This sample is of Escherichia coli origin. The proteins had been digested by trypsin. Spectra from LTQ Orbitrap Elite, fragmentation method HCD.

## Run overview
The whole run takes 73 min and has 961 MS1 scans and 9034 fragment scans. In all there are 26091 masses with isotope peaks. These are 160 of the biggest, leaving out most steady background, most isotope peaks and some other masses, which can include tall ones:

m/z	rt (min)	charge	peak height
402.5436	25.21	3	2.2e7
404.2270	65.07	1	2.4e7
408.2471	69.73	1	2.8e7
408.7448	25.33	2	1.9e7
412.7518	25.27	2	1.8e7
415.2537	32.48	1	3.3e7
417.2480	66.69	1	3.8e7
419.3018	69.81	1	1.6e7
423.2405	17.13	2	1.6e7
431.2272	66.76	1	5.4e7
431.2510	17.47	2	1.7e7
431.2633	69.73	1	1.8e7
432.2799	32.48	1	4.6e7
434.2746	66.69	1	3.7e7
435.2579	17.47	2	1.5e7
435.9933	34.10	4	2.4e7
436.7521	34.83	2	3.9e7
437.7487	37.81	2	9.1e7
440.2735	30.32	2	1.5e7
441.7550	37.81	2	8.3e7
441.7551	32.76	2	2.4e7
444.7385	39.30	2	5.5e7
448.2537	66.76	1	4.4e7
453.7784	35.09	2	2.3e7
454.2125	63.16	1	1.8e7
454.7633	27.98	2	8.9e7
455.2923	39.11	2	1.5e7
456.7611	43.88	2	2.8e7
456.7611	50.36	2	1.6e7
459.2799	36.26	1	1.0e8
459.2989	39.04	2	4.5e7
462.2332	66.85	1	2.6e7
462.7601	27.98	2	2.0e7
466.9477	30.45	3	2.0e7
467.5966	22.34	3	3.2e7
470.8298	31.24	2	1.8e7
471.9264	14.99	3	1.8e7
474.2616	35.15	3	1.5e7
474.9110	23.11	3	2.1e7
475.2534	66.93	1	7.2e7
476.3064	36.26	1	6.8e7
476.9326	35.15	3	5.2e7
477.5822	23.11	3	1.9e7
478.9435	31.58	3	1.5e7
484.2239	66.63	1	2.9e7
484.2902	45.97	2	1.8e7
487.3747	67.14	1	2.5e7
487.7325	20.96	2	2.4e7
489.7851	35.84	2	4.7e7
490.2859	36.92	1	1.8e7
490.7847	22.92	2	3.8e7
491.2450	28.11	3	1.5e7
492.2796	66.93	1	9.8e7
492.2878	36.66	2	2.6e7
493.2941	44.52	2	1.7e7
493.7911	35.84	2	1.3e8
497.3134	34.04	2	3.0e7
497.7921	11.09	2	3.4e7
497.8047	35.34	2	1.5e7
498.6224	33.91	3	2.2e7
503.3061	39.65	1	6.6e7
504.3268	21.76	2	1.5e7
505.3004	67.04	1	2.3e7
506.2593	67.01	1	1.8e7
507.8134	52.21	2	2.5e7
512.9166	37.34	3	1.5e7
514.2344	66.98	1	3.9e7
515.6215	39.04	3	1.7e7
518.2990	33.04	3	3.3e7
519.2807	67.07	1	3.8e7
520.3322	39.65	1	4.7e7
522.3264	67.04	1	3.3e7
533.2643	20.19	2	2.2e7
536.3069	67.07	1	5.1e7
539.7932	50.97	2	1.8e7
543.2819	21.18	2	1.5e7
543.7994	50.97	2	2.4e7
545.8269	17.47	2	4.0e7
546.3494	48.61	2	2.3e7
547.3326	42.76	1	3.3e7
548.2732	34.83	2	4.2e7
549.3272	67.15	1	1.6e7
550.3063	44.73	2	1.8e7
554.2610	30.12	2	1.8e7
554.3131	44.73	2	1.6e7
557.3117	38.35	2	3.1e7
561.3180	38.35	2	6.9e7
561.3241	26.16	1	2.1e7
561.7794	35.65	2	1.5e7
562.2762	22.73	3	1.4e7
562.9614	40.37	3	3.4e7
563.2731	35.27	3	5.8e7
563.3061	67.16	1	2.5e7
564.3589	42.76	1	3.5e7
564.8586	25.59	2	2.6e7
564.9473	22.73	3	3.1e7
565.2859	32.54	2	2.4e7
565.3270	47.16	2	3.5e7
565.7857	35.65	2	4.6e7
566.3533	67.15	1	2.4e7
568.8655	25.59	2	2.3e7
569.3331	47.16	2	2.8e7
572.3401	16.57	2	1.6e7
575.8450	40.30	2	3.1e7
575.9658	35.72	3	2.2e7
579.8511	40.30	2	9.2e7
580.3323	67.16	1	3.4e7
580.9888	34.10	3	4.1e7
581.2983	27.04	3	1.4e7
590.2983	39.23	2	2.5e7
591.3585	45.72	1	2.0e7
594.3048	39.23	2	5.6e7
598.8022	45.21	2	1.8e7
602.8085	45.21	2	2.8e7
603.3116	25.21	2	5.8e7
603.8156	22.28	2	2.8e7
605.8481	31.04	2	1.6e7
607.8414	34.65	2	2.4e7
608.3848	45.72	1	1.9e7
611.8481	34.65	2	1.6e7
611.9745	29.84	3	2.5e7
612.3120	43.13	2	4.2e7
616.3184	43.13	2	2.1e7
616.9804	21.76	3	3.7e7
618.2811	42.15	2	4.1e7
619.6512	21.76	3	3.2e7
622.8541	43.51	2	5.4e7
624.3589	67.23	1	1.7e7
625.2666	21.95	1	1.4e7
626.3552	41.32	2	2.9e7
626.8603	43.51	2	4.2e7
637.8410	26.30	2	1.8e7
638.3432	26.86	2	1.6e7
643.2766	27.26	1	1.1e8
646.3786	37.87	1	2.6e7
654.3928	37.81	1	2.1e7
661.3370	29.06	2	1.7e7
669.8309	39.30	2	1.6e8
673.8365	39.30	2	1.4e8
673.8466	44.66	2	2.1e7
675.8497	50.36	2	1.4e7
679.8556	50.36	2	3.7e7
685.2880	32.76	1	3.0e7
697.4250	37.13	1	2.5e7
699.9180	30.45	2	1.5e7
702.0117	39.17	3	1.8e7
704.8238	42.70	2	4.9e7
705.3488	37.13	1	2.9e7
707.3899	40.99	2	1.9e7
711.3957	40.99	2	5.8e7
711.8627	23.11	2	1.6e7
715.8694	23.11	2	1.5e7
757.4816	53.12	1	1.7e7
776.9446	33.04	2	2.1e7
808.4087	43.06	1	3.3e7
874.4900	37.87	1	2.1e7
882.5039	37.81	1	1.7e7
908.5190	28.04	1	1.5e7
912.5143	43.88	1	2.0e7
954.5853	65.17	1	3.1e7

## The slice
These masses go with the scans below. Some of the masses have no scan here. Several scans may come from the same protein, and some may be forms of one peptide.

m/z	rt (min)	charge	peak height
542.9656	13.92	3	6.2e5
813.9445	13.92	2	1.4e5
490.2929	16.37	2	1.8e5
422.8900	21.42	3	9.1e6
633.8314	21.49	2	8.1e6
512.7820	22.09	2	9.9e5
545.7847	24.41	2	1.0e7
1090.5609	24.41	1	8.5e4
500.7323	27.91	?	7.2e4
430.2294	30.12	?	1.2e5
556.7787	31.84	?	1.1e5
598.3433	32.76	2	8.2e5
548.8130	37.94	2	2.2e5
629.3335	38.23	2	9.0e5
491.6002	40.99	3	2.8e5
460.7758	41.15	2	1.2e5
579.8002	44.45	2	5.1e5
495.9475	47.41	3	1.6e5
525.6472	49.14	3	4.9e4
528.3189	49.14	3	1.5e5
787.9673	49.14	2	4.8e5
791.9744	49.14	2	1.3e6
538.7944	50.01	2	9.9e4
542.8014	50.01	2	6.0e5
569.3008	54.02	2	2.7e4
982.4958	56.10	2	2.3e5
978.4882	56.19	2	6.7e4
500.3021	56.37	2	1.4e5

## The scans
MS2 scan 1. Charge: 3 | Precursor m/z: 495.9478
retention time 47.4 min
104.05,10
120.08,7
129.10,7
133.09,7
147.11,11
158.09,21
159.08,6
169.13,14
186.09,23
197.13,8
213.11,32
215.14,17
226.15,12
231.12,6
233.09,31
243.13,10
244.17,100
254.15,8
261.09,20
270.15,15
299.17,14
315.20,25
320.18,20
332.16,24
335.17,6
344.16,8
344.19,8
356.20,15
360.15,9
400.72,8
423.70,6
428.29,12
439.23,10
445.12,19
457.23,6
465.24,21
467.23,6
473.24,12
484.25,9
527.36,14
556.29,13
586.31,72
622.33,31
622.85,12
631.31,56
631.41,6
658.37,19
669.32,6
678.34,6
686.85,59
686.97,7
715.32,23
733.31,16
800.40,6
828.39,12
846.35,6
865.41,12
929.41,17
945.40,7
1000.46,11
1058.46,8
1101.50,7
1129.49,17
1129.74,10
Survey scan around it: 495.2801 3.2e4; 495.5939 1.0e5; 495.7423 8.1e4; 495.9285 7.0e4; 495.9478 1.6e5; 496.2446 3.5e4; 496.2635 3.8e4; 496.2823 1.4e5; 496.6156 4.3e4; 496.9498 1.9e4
Peaks accounted for: imm(M) 104.05, y1-H2O 129.10, y1 147.11, a2 215.14, y2-H2O 226.15, b2 243.13, y2 244.17, y3 315.20, y4 428.29, b4-NH3 439.23, y5 527.36, b10(2+) 586.31, y12-NH3(2+) 678.34
Assignment: IEGRQMIMVLAPK (almost certain, 99%)
Protein: Translation initiation factor IF-3 (infC, P0A709)

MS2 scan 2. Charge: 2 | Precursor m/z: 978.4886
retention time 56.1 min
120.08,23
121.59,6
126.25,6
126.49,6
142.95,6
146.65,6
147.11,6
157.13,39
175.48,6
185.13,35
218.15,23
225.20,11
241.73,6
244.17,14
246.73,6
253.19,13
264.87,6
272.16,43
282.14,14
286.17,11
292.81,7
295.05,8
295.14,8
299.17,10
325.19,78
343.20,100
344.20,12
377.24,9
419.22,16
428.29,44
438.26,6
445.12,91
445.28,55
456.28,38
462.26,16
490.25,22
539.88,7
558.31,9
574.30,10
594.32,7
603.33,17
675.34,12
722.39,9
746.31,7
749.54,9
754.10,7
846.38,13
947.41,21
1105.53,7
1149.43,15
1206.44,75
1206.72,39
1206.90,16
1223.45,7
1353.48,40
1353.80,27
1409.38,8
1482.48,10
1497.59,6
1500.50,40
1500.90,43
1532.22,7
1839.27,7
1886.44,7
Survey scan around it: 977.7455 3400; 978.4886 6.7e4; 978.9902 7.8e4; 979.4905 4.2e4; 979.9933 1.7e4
Peaks accounted for: imm(F) 120.08, y1 147.11, a2 157.13, b2 185.13, y2 218.15, int ITG 272.16, b3 286.17, int NIA 299.17, b4-H2O 325.19, b4 343.20, b4 iso1 344.20, int TGIF 419.22, a5 428.29, b5-H2O 438.26, y4 445.28, b5 456.28, y5 574.30, b6 603.33
Assignment: AITGIFFGSDTGNTENIAK (almost certain, 99%)
Protein: Flavodoxin 1 (fldA, P61951)

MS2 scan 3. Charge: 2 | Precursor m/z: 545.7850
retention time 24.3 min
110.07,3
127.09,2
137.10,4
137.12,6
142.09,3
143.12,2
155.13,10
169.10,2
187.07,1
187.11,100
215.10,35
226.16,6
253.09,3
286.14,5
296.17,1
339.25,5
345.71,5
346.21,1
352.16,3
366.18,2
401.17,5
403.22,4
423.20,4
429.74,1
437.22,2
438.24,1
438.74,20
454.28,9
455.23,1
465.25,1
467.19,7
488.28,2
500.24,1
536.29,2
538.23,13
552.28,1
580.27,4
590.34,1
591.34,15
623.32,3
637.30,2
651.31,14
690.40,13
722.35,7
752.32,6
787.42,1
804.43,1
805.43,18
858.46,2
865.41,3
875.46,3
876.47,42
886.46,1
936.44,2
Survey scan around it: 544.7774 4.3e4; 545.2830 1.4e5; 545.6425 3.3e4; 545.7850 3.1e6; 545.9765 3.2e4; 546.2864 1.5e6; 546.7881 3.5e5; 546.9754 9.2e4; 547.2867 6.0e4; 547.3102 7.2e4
Peaks accounted for: imm(H) 110.07, y1-H2O 137.12, y1 155.13, int AD 187.07, a2 187.11, b2 215.10, y2 226.16, int HD 253.09, b3 286.14, y5(2+) 296.17, y3 339.25, y6(2+) 345.71, y6(2+) iso1 346.21, int DVH 352.16, int HDI 366.18, b4 401.17, y7(2+) 403.22, int ADVH 423.20, y8-H2O(2+) 429.74, int HDIA 437.22, y8(2+) 438.74, y4 454.28, int VHDI 465.25, int DVHD 467.19, b5 500.24, y5 591.34, b6 637.30, y6 690.40, b7 752.32, y7-H2O 787.42, y7 805.43, y8-H2O 858.46, b8 865.41, y8 876.47, b9 936.44
Assignment: DVADVHDIAK(+8.01) (almost certain, 99%)
Protein: Flavodoxin 1 (fldA, P61951)

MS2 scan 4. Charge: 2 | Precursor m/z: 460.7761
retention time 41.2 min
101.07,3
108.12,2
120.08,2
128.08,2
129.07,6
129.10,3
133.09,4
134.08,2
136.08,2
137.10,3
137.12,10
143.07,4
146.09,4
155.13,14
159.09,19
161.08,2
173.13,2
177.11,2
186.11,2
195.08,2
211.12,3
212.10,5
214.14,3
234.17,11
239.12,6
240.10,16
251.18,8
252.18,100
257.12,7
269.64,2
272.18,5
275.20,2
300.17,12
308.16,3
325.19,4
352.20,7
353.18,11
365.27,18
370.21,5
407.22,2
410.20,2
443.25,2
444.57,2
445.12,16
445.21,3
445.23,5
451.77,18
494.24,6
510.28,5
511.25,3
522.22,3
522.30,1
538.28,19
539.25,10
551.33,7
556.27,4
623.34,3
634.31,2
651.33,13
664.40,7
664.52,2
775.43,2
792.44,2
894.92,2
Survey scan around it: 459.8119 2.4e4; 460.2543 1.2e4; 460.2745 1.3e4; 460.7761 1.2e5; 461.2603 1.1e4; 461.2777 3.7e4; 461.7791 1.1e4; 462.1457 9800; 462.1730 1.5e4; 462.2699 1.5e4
Peaks accounted for: a1 101.07, y1-H2O 137.12, y1 155.13, imm(W) 159.09, y2-H2O 234.17, b2-H2O 239.12, b2-NH3 240.10, y2 252.18, b2 257.12, int LW-CO 272.18, int LW 300.17, b3-H2O 352.20, b3-NH3 353.18, y3 365.27, b3 370.21, prec-H2O(2+) 451.77, b4-H2O 538.28
Assignment: QQLWIPK(+8.01) (almost certain, 99%)
Protein: dTDP-4-dehydrorhamnose 3,5-epimerase (rfbC, P37745)

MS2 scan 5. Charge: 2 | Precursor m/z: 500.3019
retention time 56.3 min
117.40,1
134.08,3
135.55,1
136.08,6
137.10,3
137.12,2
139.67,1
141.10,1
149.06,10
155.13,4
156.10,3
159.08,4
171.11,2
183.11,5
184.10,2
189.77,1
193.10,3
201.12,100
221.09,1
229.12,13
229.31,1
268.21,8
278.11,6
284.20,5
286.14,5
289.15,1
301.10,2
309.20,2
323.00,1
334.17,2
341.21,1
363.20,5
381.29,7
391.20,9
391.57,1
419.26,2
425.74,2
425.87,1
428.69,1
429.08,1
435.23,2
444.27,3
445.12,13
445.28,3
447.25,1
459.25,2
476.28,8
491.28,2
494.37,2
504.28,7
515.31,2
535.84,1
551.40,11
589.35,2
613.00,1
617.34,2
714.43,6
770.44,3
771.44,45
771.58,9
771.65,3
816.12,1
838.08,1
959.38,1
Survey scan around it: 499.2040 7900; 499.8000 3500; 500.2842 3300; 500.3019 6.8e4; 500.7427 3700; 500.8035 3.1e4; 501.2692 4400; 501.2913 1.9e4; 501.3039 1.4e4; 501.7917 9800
Peaks accounted for: imm(Y) 136.08, y1-H2O 137.12, y1 155.13, int LG 171.11, int GY-CO 193.10, a2 201.12, int GY 221.09, b2 229.12, y2 268.21, int GYG 278.11, int GLL 284.20, b3 286.14, int LGY 334.17, y3 381.29, int LGYG 391.20, y5 551.40
Assignment: DLGYGLLLK(+8.01) (almost certain, 99%)
Protein: Cytochrome bd-I ubiquinol oxidase subunit 1 (cydA, P0ABJ9)

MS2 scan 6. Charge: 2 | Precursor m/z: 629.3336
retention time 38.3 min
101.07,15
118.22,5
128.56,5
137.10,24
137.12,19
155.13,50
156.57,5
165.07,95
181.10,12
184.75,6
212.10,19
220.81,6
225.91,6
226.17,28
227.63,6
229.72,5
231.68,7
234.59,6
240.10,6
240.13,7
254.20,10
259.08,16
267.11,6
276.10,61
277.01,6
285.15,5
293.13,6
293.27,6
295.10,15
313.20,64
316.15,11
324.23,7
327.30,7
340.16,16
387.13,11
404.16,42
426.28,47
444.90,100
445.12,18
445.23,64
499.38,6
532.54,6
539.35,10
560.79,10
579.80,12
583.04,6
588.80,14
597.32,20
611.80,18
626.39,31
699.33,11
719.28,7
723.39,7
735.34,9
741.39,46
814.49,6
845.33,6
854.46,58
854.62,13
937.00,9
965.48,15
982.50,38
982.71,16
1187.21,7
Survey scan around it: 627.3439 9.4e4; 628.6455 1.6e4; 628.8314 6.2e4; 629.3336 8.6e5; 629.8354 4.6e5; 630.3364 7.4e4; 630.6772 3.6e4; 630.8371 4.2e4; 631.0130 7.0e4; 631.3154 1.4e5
Peaks accounted for: imm(Q) 101.07, y1-H2O 137.12, y1 155.13, b2-CH4SO 212.10, y2 226.17, b2-NH3 259.08, b2 276.10, y3 313.20, int LDS 316.15, b3-CH4SO 340.16, b3-NH3 387.13, b3 404.16, y4 426.28, y6 626.39
Assignment: M(+15.99)QQLDSIISAK(+8.01) (almost certain, 99%)
Protein: Inner membrane lipoprotein DcrB (dcrB, P0AEE1)

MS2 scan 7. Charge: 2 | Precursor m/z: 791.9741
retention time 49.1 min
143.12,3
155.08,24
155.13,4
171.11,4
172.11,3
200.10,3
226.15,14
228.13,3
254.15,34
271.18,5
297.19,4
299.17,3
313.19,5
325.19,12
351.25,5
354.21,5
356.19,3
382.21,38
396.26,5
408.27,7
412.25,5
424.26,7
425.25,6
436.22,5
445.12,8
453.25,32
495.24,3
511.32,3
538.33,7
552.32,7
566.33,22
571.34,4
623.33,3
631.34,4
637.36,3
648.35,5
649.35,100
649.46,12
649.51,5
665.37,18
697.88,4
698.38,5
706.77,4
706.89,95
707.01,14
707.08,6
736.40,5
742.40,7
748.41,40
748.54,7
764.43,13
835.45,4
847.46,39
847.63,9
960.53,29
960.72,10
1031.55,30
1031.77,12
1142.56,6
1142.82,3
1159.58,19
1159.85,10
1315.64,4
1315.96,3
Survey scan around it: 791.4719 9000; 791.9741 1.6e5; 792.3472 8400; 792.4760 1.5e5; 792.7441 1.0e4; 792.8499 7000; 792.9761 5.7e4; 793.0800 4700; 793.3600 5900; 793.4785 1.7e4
Peaks accounted for: a2 143.12, y1 155.13, b2 171.11, a4 297.19, b4 325.19, y3 351.25, a5 396.26, y4 408.27, b5 424.26, b6 552.32, y12-H2O(2+) 571.34
Assignment: VAPGVQALVVPGSGPVK(+8.01) (highly likely, 95%)
Protein: 3-isopropylmalate dehydratase large subunit (leuC, Q8XA00)

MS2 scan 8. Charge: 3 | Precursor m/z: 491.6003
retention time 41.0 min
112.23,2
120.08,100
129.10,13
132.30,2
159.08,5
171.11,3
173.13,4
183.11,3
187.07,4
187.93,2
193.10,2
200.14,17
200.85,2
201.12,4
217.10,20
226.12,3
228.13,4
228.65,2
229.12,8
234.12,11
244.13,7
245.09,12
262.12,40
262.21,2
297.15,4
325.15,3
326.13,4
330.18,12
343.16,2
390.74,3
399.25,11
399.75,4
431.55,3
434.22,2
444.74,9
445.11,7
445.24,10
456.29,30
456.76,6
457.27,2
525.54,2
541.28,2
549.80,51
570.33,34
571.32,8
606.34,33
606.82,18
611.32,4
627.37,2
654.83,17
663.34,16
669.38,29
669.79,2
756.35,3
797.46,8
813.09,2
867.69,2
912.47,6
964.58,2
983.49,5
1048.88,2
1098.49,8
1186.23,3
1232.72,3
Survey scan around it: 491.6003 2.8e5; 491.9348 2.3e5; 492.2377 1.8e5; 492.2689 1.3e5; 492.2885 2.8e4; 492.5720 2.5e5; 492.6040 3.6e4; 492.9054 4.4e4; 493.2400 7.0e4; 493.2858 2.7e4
Peaks accounted for: imm(F) 120.08, int DA-CO 159.08, int DA 187.07, int NI-CO 200.14, int ID-CO 201.12, int NI 228.13, y4(2+) 228.65, int ID 229.12, a2 234.12, int DK 244.13, b2-NH3 245.09, b2 262.12, int NID 343.16, y7-NH3(2+) 390.74, y7(2+) 399.25, y7(2+) iso1 399.75, y4 456.29, y8(2+) 456.76, y10-NH3(2+) 541.28, y10(2+) 549.80, y5 570.33, y11(2+) 606.34
Assignment: FNIDADKVNPRLA (almost certain, 99%)
Protein: Pyruvate dehydrogenase E1 component (aceE, P0AFG9)

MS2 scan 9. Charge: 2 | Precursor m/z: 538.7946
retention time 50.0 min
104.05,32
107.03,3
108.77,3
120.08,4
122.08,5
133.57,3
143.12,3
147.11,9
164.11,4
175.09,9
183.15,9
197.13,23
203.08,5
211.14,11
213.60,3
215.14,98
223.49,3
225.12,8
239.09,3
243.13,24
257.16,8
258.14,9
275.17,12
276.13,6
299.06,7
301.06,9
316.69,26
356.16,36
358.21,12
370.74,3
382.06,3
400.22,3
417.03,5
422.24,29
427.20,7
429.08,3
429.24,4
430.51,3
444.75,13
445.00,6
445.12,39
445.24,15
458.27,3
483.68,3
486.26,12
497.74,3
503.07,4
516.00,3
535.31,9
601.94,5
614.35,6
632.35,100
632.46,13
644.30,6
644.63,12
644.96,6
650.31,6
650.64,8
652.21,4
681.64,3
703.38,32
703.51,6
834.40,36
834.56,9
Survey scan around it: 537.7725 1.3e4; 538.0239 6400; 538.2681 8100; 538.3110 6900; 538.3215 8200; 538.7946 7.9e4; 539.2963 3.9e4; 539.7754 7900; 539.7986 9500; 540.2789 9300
Peaks accounted for: imm(M) 104.05, imm(F) 120.08, y1 147.11, int MA-CO 175.09, int PL-CO 183.15, int MA 203.08, int PL 211.14, a2 215.14, b2-H2O 225.12, b2 243.13, y2-H2O 257.16, y2-NH3 258.14, y2 275.17, int FQ 276.13, y5(2+) 316.69, b3-H2O 356.16, int PLF 358.21, y3 422.24, b4-H2O 427.20, int APLF 429.24
Assignment: EIMAPLFQK (almost certain, 99%)
Protein: Ketol-acid reductoisomerase (NADP(+)) (ilvC, P58256)

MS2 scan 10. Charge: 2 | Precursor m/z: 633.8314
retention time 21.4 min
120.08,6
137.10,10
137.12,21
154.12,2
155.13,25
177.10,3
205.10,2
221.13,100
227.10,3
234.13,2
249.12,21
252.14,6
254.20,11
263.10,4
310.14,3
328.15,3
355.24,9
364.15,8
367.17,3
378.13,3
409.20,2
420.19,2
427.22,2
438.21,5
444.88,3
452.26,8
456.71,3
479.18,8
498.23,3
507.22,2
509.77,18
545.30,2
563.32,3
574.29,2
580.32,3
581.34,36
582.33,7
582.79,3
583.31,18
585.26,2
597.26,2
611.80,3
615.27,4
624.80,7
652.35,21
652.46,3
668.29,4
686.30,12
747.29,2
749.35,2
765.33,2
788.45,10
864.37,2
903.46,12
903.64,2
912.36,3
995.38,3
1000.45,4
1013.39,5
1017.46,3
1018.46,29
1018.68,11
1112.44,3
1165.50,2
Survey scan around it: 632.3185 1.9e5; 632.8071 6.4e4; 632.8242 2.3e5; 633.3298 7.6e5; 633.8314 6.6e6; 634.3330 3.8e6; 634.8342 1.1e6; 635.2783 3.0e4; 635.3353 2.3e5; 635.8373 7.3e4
Peaks accounted for: imm(F) 120.08, y1-H2O 137.12, y1 155.13, a2 221.13, int PE 227.10, b2 249.12, int DK(+8.01) 252.14, y2 254.20, int FD 263.10, int PET-H2O 310.14, int PET 328.15, y3 355.24, b3 364.15, int DDK(+8.01) 367.17, int FDD 378.13, int PETV 427.22, int DDK(+8.01)A 438.21, y8(2+) 452.26, b8(2+) 456.71, b4 479.18, b9-H2O(2+) 498.23, y9(2+) 509.77, y5 581.34, y10(2+) 583.31
Assignment: TFDDK(+8.01)APETVK(+8.01) (almost certain, 99%)
Protein: Peptidyl-prolyl cis-trans isomerase B (ppiB, P23869)

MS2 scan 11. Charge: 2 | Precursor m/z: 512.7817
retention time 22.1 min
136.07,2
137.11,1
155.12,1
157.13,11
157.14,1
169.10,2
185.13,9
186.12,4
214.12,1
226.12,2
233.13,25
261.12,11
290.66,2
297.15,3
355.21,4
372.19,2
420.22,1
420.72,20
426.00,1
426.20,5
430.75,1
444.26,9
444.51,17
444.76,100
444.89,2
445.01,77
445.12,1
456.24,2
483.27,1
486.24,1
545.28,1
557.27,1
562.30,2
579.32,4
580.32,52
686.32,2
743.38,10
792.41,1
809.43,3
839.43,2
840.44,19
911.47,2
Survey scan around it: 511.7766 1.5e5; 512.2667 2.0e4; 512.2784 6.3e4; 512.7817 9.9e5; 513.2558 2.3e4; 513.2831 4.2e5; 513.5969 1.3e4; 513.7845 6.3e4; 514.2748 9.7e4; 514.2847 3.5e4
Peaks accounted for: y1-H2O 137.11, a2 157.13, b2 185.13, y4-H2O(2+) 233.13, y5(2+) 290.66, int PQA 297.15, y3 355.21, y6(2+) 372.19, y7(2+) 420.72, int PQAE 426.20, y8(2+) 456.24, y4 483.27, int PYPQ 486.24, int PYPQA 557.27, y5-H2O 562.30, y5 580.32, int PYPQAE 686.32, y6 743.38, y7 840.44, y8 911.47
Assignment: IAPYPQAEK(+8.01) (almost certain, 99%)
Protein: Ecotin (eco, Q8XE46)

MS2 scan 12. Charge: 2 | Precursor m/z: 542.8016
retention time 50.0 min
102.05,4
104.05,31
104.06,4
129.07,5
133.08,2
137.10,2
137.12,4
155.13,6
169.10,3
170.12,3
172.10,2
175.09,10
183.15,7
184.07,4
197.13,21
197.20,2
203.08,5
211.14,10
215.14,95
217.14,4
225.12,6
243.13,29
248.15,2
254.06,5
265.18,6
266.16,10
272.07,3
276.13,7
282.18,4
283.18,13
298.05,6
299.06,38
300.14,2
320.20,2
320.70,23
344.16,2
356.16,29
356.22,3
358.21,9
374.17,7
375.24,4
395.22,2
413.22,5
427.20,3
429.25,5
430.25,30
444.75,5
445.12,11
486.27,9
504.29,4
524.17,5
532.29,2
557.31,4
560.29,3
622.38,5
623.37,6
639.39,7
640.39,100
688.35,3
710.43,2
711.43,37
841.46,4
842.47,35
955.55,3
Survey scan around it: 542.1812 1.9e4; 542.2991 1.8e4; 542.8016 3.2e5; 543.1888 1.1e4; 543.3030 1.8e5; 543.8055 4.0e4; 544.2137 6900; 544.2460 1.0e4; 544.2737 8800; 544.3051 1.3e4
Relative to scan 9, the neutral mass is about 8.01 Da heavier. The peaks in common include that scan's b2. Moved by the same mass, divided by the ion's charge: scan 9's y1 to 155.13, y2 to 283.18, y3 to 430.25, y5(2+) to 320.70.
Peaks accounted for: a1 102.05, imm(M) 104.05, y1-H2O 137.12, y1 155.13, int AP 169.10, int MA-CO 175.09, int PL-CO 183.15, int MA 203.08, int PL 211.14, a2 215.14, b2-H2O 225.12, b2 243.13, y2-H2O 265.18, y2-NH3 266.16, int FQ 276.13, int APL 282.18, y2 283.18, int MAP 300.14, y5(2+) 320.70, b3-H2O 356.16, y6(2+) 356.22, int PLF 358.21, b3 374.17, y3-NH3 413.22, b4-H2O 427.20, int APLF 429.25, y3 430.25, int PLFQ 486.27, y5-NH3 623.37, y5 640.39, y6 711.43, y7 842.47, y8 955.55
Assignment: EIMAPLFQK(+8.01) (almost certain, 99%)
Protein: Ketol-acid reductoisomerase (NADP(+)) (ilvC, P58256)

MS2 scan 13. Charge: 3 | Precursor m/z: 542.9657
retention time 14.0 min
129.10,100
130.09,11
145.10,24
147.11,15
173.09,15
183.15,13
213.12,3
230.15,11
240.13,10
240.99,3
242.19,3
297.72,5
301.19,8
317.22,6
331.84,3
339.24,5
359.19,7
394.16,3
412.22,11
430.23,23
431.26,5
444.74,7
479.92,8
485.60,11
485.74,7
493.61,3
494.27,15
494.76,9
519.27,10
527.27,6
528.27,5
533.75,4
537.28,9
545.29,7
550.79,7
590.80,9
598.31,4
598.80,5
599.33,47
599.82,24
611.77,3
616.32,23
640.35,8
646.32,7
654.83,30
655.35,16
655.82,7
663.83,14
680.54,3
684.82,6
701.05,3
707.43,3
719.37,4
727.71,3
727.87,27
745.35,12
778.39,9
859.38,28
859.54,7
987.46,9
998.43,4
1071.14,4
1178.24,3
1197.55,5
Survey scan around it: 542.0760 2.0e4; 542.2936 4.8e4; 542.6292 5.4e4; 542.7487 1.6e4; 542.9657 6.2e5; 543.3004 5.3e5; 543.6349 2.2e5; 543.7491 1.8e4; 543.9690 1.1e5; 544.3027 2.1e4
Peaks accounted for: y1-H2O 129.10, y1-NH3 130.09, a2 145.10, y1 147.11, b2 173.09, int TK 230.15, y2-H2O 242.19, b3 301.19, y3 317.22, int PIK 339.24, int TKE 359.19, b4-H2O 412.22, b4 430.23, y4 431.26, y13(3+) 485.60, y9-NH3(2+) 485.74, y9(2+) 494.27, y14(3+) 519.27, b5 527.27, y5-NH3 528.27, prec-NH3(3+) 537.28, y5 545.29, y10(2+) 550.79, y11-NH3(2+) 590.80, b11(2+) 598.80, y11(2+) 599.33, y6 616.32, b6 640.35, y12-H2O(2+) 654.83, y12-NH3(2+) 655.35, b12(2+) 655.82, y12(2+) 663.83, y13-NH3(2+) 719.37, y13(2+) 727.87, y7 745.35, y14(2+) 778.39
Assignment: ATKEPIKNEANNGLK (almost certain, 99%)
Protein: Peptidyl-prolyl cis-trans isomerase B (ppiB, P23869)

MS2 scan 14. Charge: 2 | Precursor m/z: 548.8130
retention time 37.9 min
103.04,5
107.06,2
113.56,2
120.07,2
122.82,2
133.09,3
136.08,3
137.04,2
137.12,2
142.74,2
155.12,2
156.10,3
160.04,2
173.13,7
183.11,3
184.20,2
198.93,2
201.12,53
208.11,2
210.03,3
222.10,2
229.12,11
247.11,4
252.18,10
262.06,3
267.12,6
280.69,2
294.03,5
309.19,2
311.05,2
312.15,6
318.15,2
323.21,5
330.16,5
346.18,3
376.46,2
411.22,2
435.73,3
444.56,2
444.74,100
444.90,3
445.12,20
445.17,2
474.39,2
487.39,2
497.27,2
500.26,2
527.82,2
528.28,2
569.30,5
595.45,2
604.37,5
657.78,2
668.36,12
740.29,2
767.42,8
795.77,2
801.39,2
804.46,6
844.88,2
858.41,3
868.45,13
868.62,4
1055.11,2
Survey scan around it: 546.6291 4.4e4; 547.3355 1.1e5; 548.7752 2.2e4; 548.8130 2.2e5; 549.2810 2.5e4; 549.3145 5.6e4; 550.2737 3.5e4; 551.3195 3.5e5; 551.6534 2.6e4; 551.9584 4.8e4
Peaks accounted for: y1-H2O 137.12, a2 201.12, b2 229.12, y2 252.18, b3-H2O 312.15, int M(+15.99)VA 318.15, y3 323.21, b3 330.16, int VVM(+15.99) 346.18, b4-H2O 411.22
Assignment: DITVVM(+15.99)VAPK(+8.01) (highly likely, 85%)
Protein: Ketol-acid reductoisomerase (NADP(+)) (ilvC, P58256)

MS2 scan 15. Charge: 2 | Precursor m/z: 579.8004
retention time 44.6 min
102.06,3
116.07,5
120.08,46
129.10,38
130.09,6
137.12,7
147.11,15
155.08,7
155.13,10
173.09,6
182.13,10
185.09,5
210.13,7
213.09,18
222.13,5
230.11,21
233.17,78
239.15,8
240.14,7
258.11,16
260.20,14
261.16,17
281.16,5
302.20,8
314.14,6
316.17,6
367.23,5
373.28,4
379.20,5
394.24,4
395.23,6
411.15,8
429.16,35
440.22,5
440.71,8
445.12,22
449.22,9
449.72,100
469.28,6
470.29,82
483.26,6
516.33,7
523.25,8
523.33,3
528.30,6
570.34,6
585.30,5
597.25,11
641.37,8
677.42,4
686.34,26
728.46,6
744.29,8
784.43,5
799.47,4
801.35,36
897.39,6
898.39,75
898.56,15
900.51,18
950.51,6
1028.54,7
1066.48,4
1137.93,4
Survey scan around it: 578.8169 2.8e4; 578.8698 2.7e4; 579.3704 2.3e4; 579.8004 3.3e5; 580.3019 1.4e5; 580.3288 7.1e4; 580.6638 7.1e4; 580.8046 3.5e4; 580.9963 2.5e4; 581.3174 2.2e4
Peaks accounted for: imm(F) 120.08, y1-H2O 137.12, y1 155.13, int PD-CO 185.09, int PD 213.09, a2 233.17, b2 261.16, y2 302.20, int PDT 314.14, int PAF 316.17, int PDTD 429.16, y8-H2O(2+) 440.71, y8(2+) 449.72, y4 470.29, y9(2+) 523.25, y5 585.30, int PDTDPA 597.25
Assignment: LFPDTDPAFK(+8.01) (almost certain, 99%)
Protein: 2-C-methyl-D-erythritol 2,4-cyclodiphosphate synthase (ispF, P62618)

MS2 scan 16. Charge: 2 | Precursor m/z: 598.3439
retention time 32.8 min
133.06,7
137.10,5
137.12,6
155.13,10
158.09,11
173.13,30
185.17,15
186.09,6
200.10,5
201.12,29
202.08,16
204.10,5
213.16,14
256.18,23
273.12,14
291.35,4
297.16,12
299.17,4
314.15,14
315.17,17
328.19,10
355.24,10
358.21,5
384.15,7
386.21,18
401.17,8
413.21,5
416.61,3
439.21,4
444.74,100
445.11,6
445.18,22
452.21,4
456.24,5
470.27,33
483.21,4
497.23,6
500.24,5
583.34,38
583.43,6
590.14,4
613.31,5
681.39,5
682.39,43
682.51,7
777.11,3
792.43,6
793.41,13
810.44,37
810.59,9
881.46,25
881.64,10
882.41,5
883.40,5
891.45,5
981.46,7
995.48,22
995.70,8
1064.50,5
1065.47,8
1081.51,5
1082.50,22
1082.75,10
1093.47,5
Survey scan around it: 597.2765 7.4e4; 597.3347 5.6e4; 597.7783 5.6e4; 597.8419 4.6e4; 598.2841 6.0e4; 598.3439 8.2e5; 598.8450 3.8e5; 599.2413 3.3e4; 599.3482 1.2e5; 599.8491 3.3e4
Peaks accounted for: y1-H2O 137.12, y1 155.13, a2 173.13, b2 201.12, y2 256.18, int SNA 273.12, b3-H2O 297.16, int AQV 299.17, int NAQ 314.15, b3 315.17, int VID 328.19, y3 355.24, a4 358.21, b4 386.21, y4 470.27
Assignment: LSNAQVIDVTK(+8.01) (almost certain, 99%)
Protein: Transcription elongation factor GreA (greA, P0A6W7)

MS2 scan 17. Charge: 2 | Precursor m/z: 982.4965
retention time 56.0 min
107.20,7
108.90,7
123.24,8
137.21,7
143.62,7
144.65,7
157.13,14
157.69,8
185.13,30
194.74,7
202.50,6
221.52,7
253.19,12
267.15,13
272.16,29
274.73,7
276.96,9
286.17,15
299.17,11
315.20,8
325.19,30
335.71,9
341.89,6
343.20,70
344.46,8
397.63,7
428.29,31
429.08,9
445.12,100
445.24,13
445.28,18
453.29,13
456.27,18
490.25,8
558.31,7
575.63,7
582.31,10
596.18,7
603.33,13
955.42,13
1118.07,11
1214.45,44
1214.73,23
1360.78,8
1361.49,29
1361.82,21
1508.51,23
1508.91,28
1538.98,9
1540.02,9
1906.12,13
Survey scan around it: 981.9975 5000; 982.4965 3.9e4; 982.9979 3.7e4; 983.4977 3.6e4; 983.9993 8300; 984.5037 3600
Against scan 2, the neutral mass is about 8.02 Da heavier. Recurring here: scan 2's b2, b3, b4, b5 and b6. Moved by the same mass: scan 2's y4 to 453.29, y5 to 582.31.
Peaks accounted for: a2 157.13, b2 185.13, int ITG 272.16, b3 286.17, int NIA 299.17, a4 315.20, b4-H2O 325.19, b4 343.20, a5 428.29, y4 453.29, b5 456.27, y5 582.31, b6 603.33
Assignment: AITGIFFGSDTGNTENIAK(+8.01) (highly likely, 90%)
Protein: Flavodoxin 1 (fldA, P61951)

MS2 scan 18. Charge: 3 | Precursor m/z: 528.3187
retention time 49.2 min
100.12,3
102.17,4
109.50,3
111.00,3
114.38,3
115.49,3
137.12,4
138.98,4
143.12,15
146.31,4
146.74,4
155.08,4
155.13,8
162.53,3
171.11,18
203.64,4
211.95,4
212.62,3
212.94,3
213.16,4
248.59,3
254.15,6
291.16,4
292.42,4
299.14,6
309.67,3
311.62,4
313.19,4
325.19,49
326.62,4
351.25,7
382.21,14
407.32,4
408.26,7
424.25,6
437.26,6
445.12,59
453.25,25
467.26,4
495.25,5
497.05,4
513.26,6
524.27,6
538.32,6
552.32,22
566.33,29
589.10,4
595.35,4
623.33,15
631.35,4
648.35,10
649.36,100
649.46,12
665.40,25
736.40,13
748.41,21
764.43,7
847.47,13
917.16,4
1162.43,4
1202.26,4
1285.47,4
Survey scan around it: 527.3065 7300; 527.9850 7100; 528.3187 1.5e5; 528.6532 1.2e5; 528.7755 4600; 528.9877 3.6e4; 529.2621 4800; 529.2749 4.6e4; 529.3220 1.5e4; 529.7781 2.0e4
The same neutral mass as scan 7, at another charge and at about the same time. The peaks in common include scan 7's b2, b4, b5, b6, y1, y3 and y4.
Peaks accounted for: y1-H2O 137.12, a2 143.12, y1 155.13, b2 171.11, int PGV 254.15, int PGSG 299.14, int QAL 313.19, b4 325.19, y3 351.25, int PGVQ 382.21, y4 408.26, b5 424.25, int PGVQA 453.25, int PGSGPV 495.25, b6 552.32, int PGVQAL 566.33, a7 595.35, b7 623.33, y7-H2O 631.35, y7 649.36
Assignment: VAPGVQALVVPGSGPVK(+8.01) (almost certain, 99%)
Protein: 3-isopropylmalate dehydratase large subunit (leuC, Q8XA00)

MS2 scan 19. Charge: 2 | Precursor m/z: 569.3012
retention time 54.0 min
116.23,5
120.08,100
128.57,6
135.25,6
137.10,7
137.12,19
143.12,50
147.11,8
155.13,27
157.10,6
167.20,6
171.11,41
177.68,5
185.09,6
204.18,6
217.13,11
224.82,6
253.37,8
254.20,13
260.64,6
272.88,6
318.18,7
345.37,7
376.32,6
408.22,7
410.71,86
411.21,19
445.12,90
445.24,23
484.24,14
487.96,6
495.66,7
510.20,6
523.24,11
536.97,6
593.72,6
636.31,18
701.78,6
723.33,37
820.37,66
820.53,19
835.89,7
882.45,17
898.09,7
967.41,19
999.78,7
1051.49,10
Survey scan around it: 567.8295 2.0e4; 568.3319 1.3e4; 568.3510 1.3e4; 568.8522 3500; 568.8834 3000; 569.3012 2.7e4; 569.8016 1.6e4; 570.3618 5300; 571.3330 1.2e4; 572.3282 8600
Peaks accounted for: imm(F) 120.08, a2 143.12, y1 147.11, b2 171.11, b3 318.18, y3 408.22, y7(2+) 410.71, y7(2+) iso1 411.21, int FPSL 445.24, y8(2+) 484.24, y4 523.24
Assignment: AVFPSLDNFK (almost certain, 99%)
Protein: mRNA interferase HigB (higB, P64579)

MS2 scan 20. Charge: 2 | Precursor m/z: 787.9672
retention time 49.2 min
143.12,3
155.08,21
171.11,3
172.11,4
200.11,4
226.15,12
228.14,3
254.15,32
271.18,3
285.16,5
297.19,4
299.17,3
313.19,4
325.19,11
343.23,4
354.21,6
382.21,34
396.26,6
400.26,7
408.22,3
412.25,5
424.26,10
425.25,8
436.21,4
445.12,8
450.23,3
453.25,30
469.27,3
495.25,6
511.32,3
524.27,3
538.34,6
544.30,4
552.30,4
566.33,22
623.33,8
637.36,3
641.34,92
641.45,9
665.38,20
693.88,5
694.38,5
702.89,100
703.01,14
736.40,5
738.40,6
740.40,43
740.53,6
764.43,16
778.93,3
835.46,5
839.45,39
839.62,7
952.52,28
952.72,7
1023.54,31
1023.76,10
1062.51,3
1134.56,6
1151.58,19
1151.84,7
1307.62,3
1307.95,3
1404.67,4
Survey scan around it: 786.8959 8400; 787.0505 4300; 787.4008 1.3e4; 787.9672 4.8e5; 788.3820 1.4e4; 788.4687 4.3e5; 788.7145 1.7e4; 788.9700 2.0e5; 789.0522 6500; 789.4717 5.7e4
Against scan 7, the neutral mass is about 8.01 Da lighter. Shared peaks include that scan's b2, b4 and b5. Moved by the same mass: that scan's y3 to 343.23, y4 to 400.26.
Peaks accounted for: a2 143.12, b2 171.11, int PGV 254.15, int GVQ 285.16, a4 297.19, int VQA 299.17, int QAL 313.19, b4 325.19, y3 343.23, int PGVQ 382.21, a5 396.26, y4 400.26, int VQAL 412.25, b5 424.26, int PGVQA 453.25, y5-H2O 469.27, int PGSGPV 495.25, y6 544.30, b6 552.30, int PGVQAL 566.33, b7 623.33, y7 641.34, y15-H2O(2+) 693.88, y15-NH3(2+) 694.38, y15(2+) 702.89, b8 736.40, y16(2+) 738.40, y8 740.40, prec-H2O(2+) 778.93, b9 835.46
Assignment: VAPGVQALVVPGSGPVK (almost certain, 99%)
Protein: 3-isopropylmalate dehydratase large subunit (leuC, Q8XA00)

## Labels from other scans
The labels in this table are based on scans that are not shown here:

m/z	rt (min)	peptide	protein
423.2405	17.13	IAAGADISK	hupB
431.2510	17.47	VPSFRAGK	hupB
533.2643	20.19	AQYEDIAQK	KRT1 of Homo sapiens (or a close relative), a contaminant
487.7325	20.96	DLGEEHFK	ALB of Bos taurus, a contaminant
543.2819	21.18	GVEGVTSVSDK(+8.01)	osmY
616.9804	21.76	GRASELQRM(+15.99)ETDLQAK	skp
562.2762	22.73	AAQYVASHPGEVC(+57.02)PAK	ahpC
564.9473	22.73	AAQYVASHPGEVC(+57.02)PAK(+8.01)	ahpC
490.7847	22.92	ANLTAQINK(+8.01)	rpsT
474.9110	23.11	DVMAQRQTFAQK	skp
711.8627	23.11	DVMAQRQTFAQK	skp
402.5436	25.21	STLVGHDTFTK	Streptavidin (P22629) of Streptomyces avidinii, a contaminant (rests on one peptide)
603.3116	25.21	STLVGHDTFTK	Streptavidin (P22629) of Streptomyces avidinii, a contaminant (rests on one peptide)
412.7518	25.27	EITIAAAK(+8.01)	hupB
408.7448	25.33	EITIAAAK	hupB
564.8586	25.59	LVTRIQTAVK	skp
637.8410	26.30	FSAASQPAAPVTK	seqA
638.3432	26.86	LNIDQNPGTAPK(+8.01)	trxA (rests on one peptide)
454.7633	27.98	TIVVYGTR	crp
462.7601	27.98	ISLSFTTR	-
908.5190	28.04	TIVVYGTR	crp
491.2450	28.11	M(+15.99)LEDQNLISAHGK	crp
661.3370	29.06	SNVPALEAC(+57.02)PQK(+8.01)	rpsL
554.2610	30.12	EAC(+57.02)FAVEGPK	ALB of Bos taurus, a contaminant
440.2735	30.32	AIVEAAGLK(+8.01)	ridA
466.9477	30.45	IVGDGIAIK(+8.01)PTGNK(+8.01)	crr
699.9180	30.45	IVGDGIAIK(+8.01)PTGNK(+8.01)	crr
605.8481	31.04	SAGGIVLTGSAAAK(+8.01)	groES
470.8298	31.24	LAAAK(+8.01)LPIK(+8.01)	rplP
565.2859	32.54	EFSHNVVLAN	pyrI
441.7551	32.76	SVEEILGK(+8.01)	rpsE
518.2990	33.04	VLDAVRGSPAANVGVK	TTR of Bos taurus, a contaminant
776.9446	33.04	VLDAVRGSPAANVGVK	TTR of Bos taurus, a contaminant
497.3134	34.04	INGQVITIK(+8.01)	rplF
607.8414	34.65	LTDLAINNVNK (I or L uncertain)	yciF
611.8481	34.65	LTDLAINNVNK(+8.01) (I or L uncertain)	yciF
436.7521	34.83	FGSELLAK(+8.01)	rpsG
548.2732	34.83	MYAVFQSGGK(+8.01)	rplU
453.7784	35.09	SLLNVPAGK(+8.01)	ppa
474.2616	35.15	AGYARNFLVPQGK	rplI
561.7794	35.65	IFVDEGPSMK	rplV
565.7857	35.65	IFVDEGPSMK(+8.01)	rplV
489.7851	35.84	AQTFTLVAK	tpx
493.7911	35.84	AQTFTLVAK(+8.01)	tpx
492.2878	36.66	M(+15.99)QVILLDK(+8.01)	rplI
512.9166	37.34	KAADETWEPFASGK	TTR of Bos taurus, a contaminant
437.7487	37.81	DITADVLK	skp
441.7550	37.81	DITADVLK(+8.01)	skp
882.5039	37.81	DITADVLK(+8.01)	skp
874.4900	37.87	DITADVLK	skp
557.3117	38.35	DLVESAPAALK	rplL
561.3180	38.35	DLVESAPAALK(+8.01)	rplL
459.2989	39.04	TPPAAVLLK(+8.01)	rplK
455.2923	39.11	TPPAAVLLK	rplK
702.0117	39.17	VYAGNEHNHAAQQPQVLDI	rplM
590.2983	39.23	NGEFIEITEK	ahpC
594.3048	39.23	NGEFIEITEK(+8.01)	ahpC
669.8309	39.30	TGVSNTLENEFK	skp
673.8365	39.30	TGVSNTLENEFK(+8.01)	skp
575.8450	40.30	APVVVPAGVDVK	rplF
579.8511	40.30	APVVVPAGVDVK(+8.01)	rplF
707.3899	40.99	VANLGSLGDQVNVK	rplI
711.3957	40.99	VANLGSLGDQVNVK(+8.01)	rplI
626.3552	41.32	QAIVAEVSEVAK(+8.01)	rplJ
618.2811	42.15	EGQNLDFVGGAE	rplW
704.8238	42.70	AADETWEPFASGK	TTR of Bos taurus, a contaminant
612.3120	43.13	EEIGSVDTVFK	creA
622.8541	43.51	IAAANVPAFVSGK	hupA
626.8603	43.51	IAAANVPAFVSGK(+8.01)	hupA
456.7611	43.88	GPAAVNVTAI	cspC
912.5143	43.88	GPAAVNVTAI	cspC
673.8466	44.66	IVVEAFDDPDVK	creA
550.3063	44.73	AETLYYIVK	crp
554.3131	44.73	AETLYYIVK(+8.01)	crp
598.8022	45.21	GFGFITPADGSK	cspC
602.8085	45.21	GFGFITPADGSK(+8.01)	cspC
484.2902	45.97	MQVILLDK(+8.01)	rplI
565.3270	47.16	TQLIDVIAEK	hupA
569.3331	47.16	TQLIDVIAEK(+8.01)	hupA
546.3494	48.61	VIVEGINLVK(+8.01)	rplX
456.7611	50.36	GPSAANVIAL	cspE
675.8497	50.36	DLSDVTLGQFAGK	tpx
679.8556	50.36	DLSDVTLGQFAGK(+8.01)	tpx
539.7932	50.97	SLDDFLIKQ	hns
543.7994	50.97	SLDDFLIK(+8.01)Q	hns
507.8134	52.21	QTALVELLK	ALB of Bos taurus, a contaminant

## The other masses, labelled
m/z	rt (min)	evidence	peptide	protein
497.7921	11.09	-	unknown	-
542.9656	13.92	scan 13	ATKEPIKNEANNGLK	ppiB
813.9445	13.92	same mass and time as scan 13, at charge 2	ATKEPIKNEANNGLK	ppiB
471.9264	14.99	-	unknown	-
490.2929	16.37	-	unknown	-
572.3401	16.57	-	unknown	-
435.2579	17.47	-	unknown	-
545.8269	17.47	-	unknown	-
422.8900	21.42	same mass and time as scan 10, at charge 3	TFDDK(+8.01)APETVK(+8.01)	ppiB
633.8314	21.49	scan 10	TFDDK(+8.01)APETVK(+8.01)	ppiB
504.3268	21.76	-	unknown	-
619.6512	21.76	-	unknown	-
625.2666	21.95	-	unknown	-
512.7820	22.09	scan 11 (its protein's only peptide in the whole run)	IAPYPQAEK(+8.01)	eco (rests on one peptide)
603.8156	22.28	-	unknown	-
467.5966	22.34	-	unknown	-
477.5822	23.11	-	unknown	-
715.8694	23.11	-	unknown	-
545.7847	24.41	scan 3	DVADVHDIAK(+8.01)	fldA
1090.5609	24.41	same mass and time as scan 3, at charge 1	DVADVHDIAK(+8.01)	fldA
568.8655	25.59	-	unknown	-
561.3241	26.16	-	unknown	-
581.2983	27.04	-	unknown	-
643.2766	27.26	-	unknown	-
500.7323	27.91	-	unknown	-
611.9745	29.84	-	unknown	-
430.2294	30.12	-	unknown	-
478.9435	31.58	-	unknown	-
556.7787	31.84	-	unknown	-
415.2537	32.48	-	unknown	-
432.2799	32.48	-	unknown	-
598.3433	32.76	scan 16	LSNAQVIDVTK(+8.01)	greA
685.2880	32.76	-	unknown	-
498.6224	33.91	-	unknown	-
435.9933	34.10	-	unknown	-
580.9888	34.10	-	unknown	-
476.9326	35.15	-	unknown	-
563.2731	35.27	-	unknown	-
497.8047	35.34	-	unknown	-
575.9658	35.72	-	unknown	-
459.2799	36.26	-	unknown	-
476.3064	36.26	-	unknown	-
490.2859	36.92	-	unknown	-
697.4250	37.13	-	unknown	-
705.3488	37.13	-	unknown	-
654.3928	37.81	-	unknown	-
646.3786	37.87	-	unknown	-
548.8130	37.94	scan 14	DITVVM(+15.99)VAPK(+8.01)	ilvC
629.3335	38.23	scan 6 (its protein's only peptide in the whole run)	M(+15.99)QQLDSIISAK(+8.01)	dcrB (rests on one peptide)
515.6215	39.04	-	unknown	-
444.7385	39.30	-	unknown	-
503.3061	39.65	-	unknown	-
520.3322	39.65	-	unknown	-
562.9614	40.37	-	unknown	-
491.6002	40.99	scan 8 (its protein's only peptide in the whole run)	FNIDADKVNPRLA	aceE (rests on one peptide)
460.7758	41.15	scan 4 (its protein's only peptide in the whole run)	QQLWIPK(+8.01)	rfbC (rests on one peptide)
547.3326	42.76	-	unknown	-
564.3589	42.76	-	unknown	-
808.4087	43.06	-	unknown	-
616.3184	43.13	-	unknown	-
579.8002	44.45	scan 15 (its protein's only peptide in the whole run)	LFPDTDPAFK(+8.01)	ispF (rests on one peptide)
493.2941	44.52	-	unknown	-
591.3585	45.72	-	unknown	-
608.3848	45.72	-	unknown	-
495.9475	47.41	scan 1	IEGRQMIMVLAPK	infC
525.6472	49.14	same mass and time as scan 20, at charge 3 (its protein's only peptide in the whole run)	VAPGVQALVVPGSGPVK	leuC (rests on one peptide)
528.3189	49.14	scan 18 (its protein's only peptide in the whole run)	VAPGVQALVVPGSGPVK(+8.01)	leuC (rests on one peptide)
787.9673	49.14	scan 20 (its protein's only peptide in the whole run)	VAPGVQALVVPGSGPVK	leuC (rests on one peptide)
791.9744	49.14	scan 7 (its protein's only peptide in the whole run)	VAPGVQALVVPGSGPVK(+8.01)	leuC (rests on one peptide)
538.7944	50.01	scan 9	EIMAPLFQK	ilvC
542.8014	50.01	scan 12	EIMAPLFQK(+8.01)	ilvC
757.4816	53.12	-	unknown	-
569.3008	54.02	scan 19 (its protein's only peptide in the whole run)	AVFPSLDNFK	higB (rests on one peptide)
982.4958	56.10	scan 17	AITGIFFGSDTGNTENIAK(+8.01)	fldA
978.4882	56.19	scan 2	AITGIFFGSDTGNTENIAK	fldA
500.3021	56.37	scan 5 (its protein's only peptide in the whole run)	DLGYGLLLK(+8.01)	cydA (rests on one peptide)
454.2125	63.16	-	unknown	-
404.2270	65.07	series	likely an ethoxylated polymer, one of a series with steps of C2H4O	-
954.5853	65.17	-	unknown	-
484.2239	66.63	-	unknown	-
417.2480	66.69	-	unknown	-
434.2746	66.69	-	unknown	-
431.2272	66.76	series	likely an ethoxylated polymer, one of a series with steps of C2H4O	-
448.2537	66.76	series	likely an ethoxylated polymer, one of a series with steps of C2H4O	-
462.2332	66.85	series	likely an ethoxylated polymer, one of a series with steps of C2H4O	-
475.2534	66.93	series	likely an ethoxylated polymer, one of a series with steps of C2H4O	-
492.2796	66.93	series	likely an ethoxylated polymer, one of a series with steps of C2H4O	-
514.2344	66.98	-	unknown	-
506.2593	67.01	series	likely an ethoxylated polymer, one of a series with steps of C2H4O	-
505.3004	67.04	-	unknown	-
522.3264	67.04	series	likely an ethoxylated polymer, one of a series with steps of C2H4O	-
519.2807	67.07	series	likely an ethoxylated polymer, one of a series with steps of C2H4O	-
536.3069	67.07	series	likely an ethoxylated polymer, one of a series with steps of C2H4O	-
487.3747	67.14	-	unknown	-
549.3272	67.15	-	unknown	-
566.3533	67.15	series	likely an ethoxylated polymer, one of a series with steps of C2H4O	-
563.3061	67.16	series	likely an ethoxylated polymer, one of a series with steps of C2H4O	-
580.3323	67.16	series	likely an ethoxylated polymer, one of a series with steps of C2H4O	-
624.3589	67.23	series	likely an ethoxylated polymer, one of a series with steps of C2H4O	-
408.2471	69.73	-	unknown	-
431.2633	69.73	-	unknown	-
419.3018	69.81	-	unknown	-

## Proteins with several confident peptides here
- Scans 2, 3 and 17: 2 peptides of Flavodoxin 1 (fldA, P61951). These scans cover residues 2-20 and 29-38 of its 176 residues.
- Scans 9, 12 and 14: 2 peptides of Ketol-acid reductoisomerase (NADP(+)) (ilvC, P58256). These scans cover residues 146-155 and 294-302 of its 491 residues.
- Scans 10 and 13: 2 peptides of Peptidyl-prolyl cis-trans isomerase B (ppiB, P23869). These scans cover residues 15-25 and 63-77 of its 164 residues.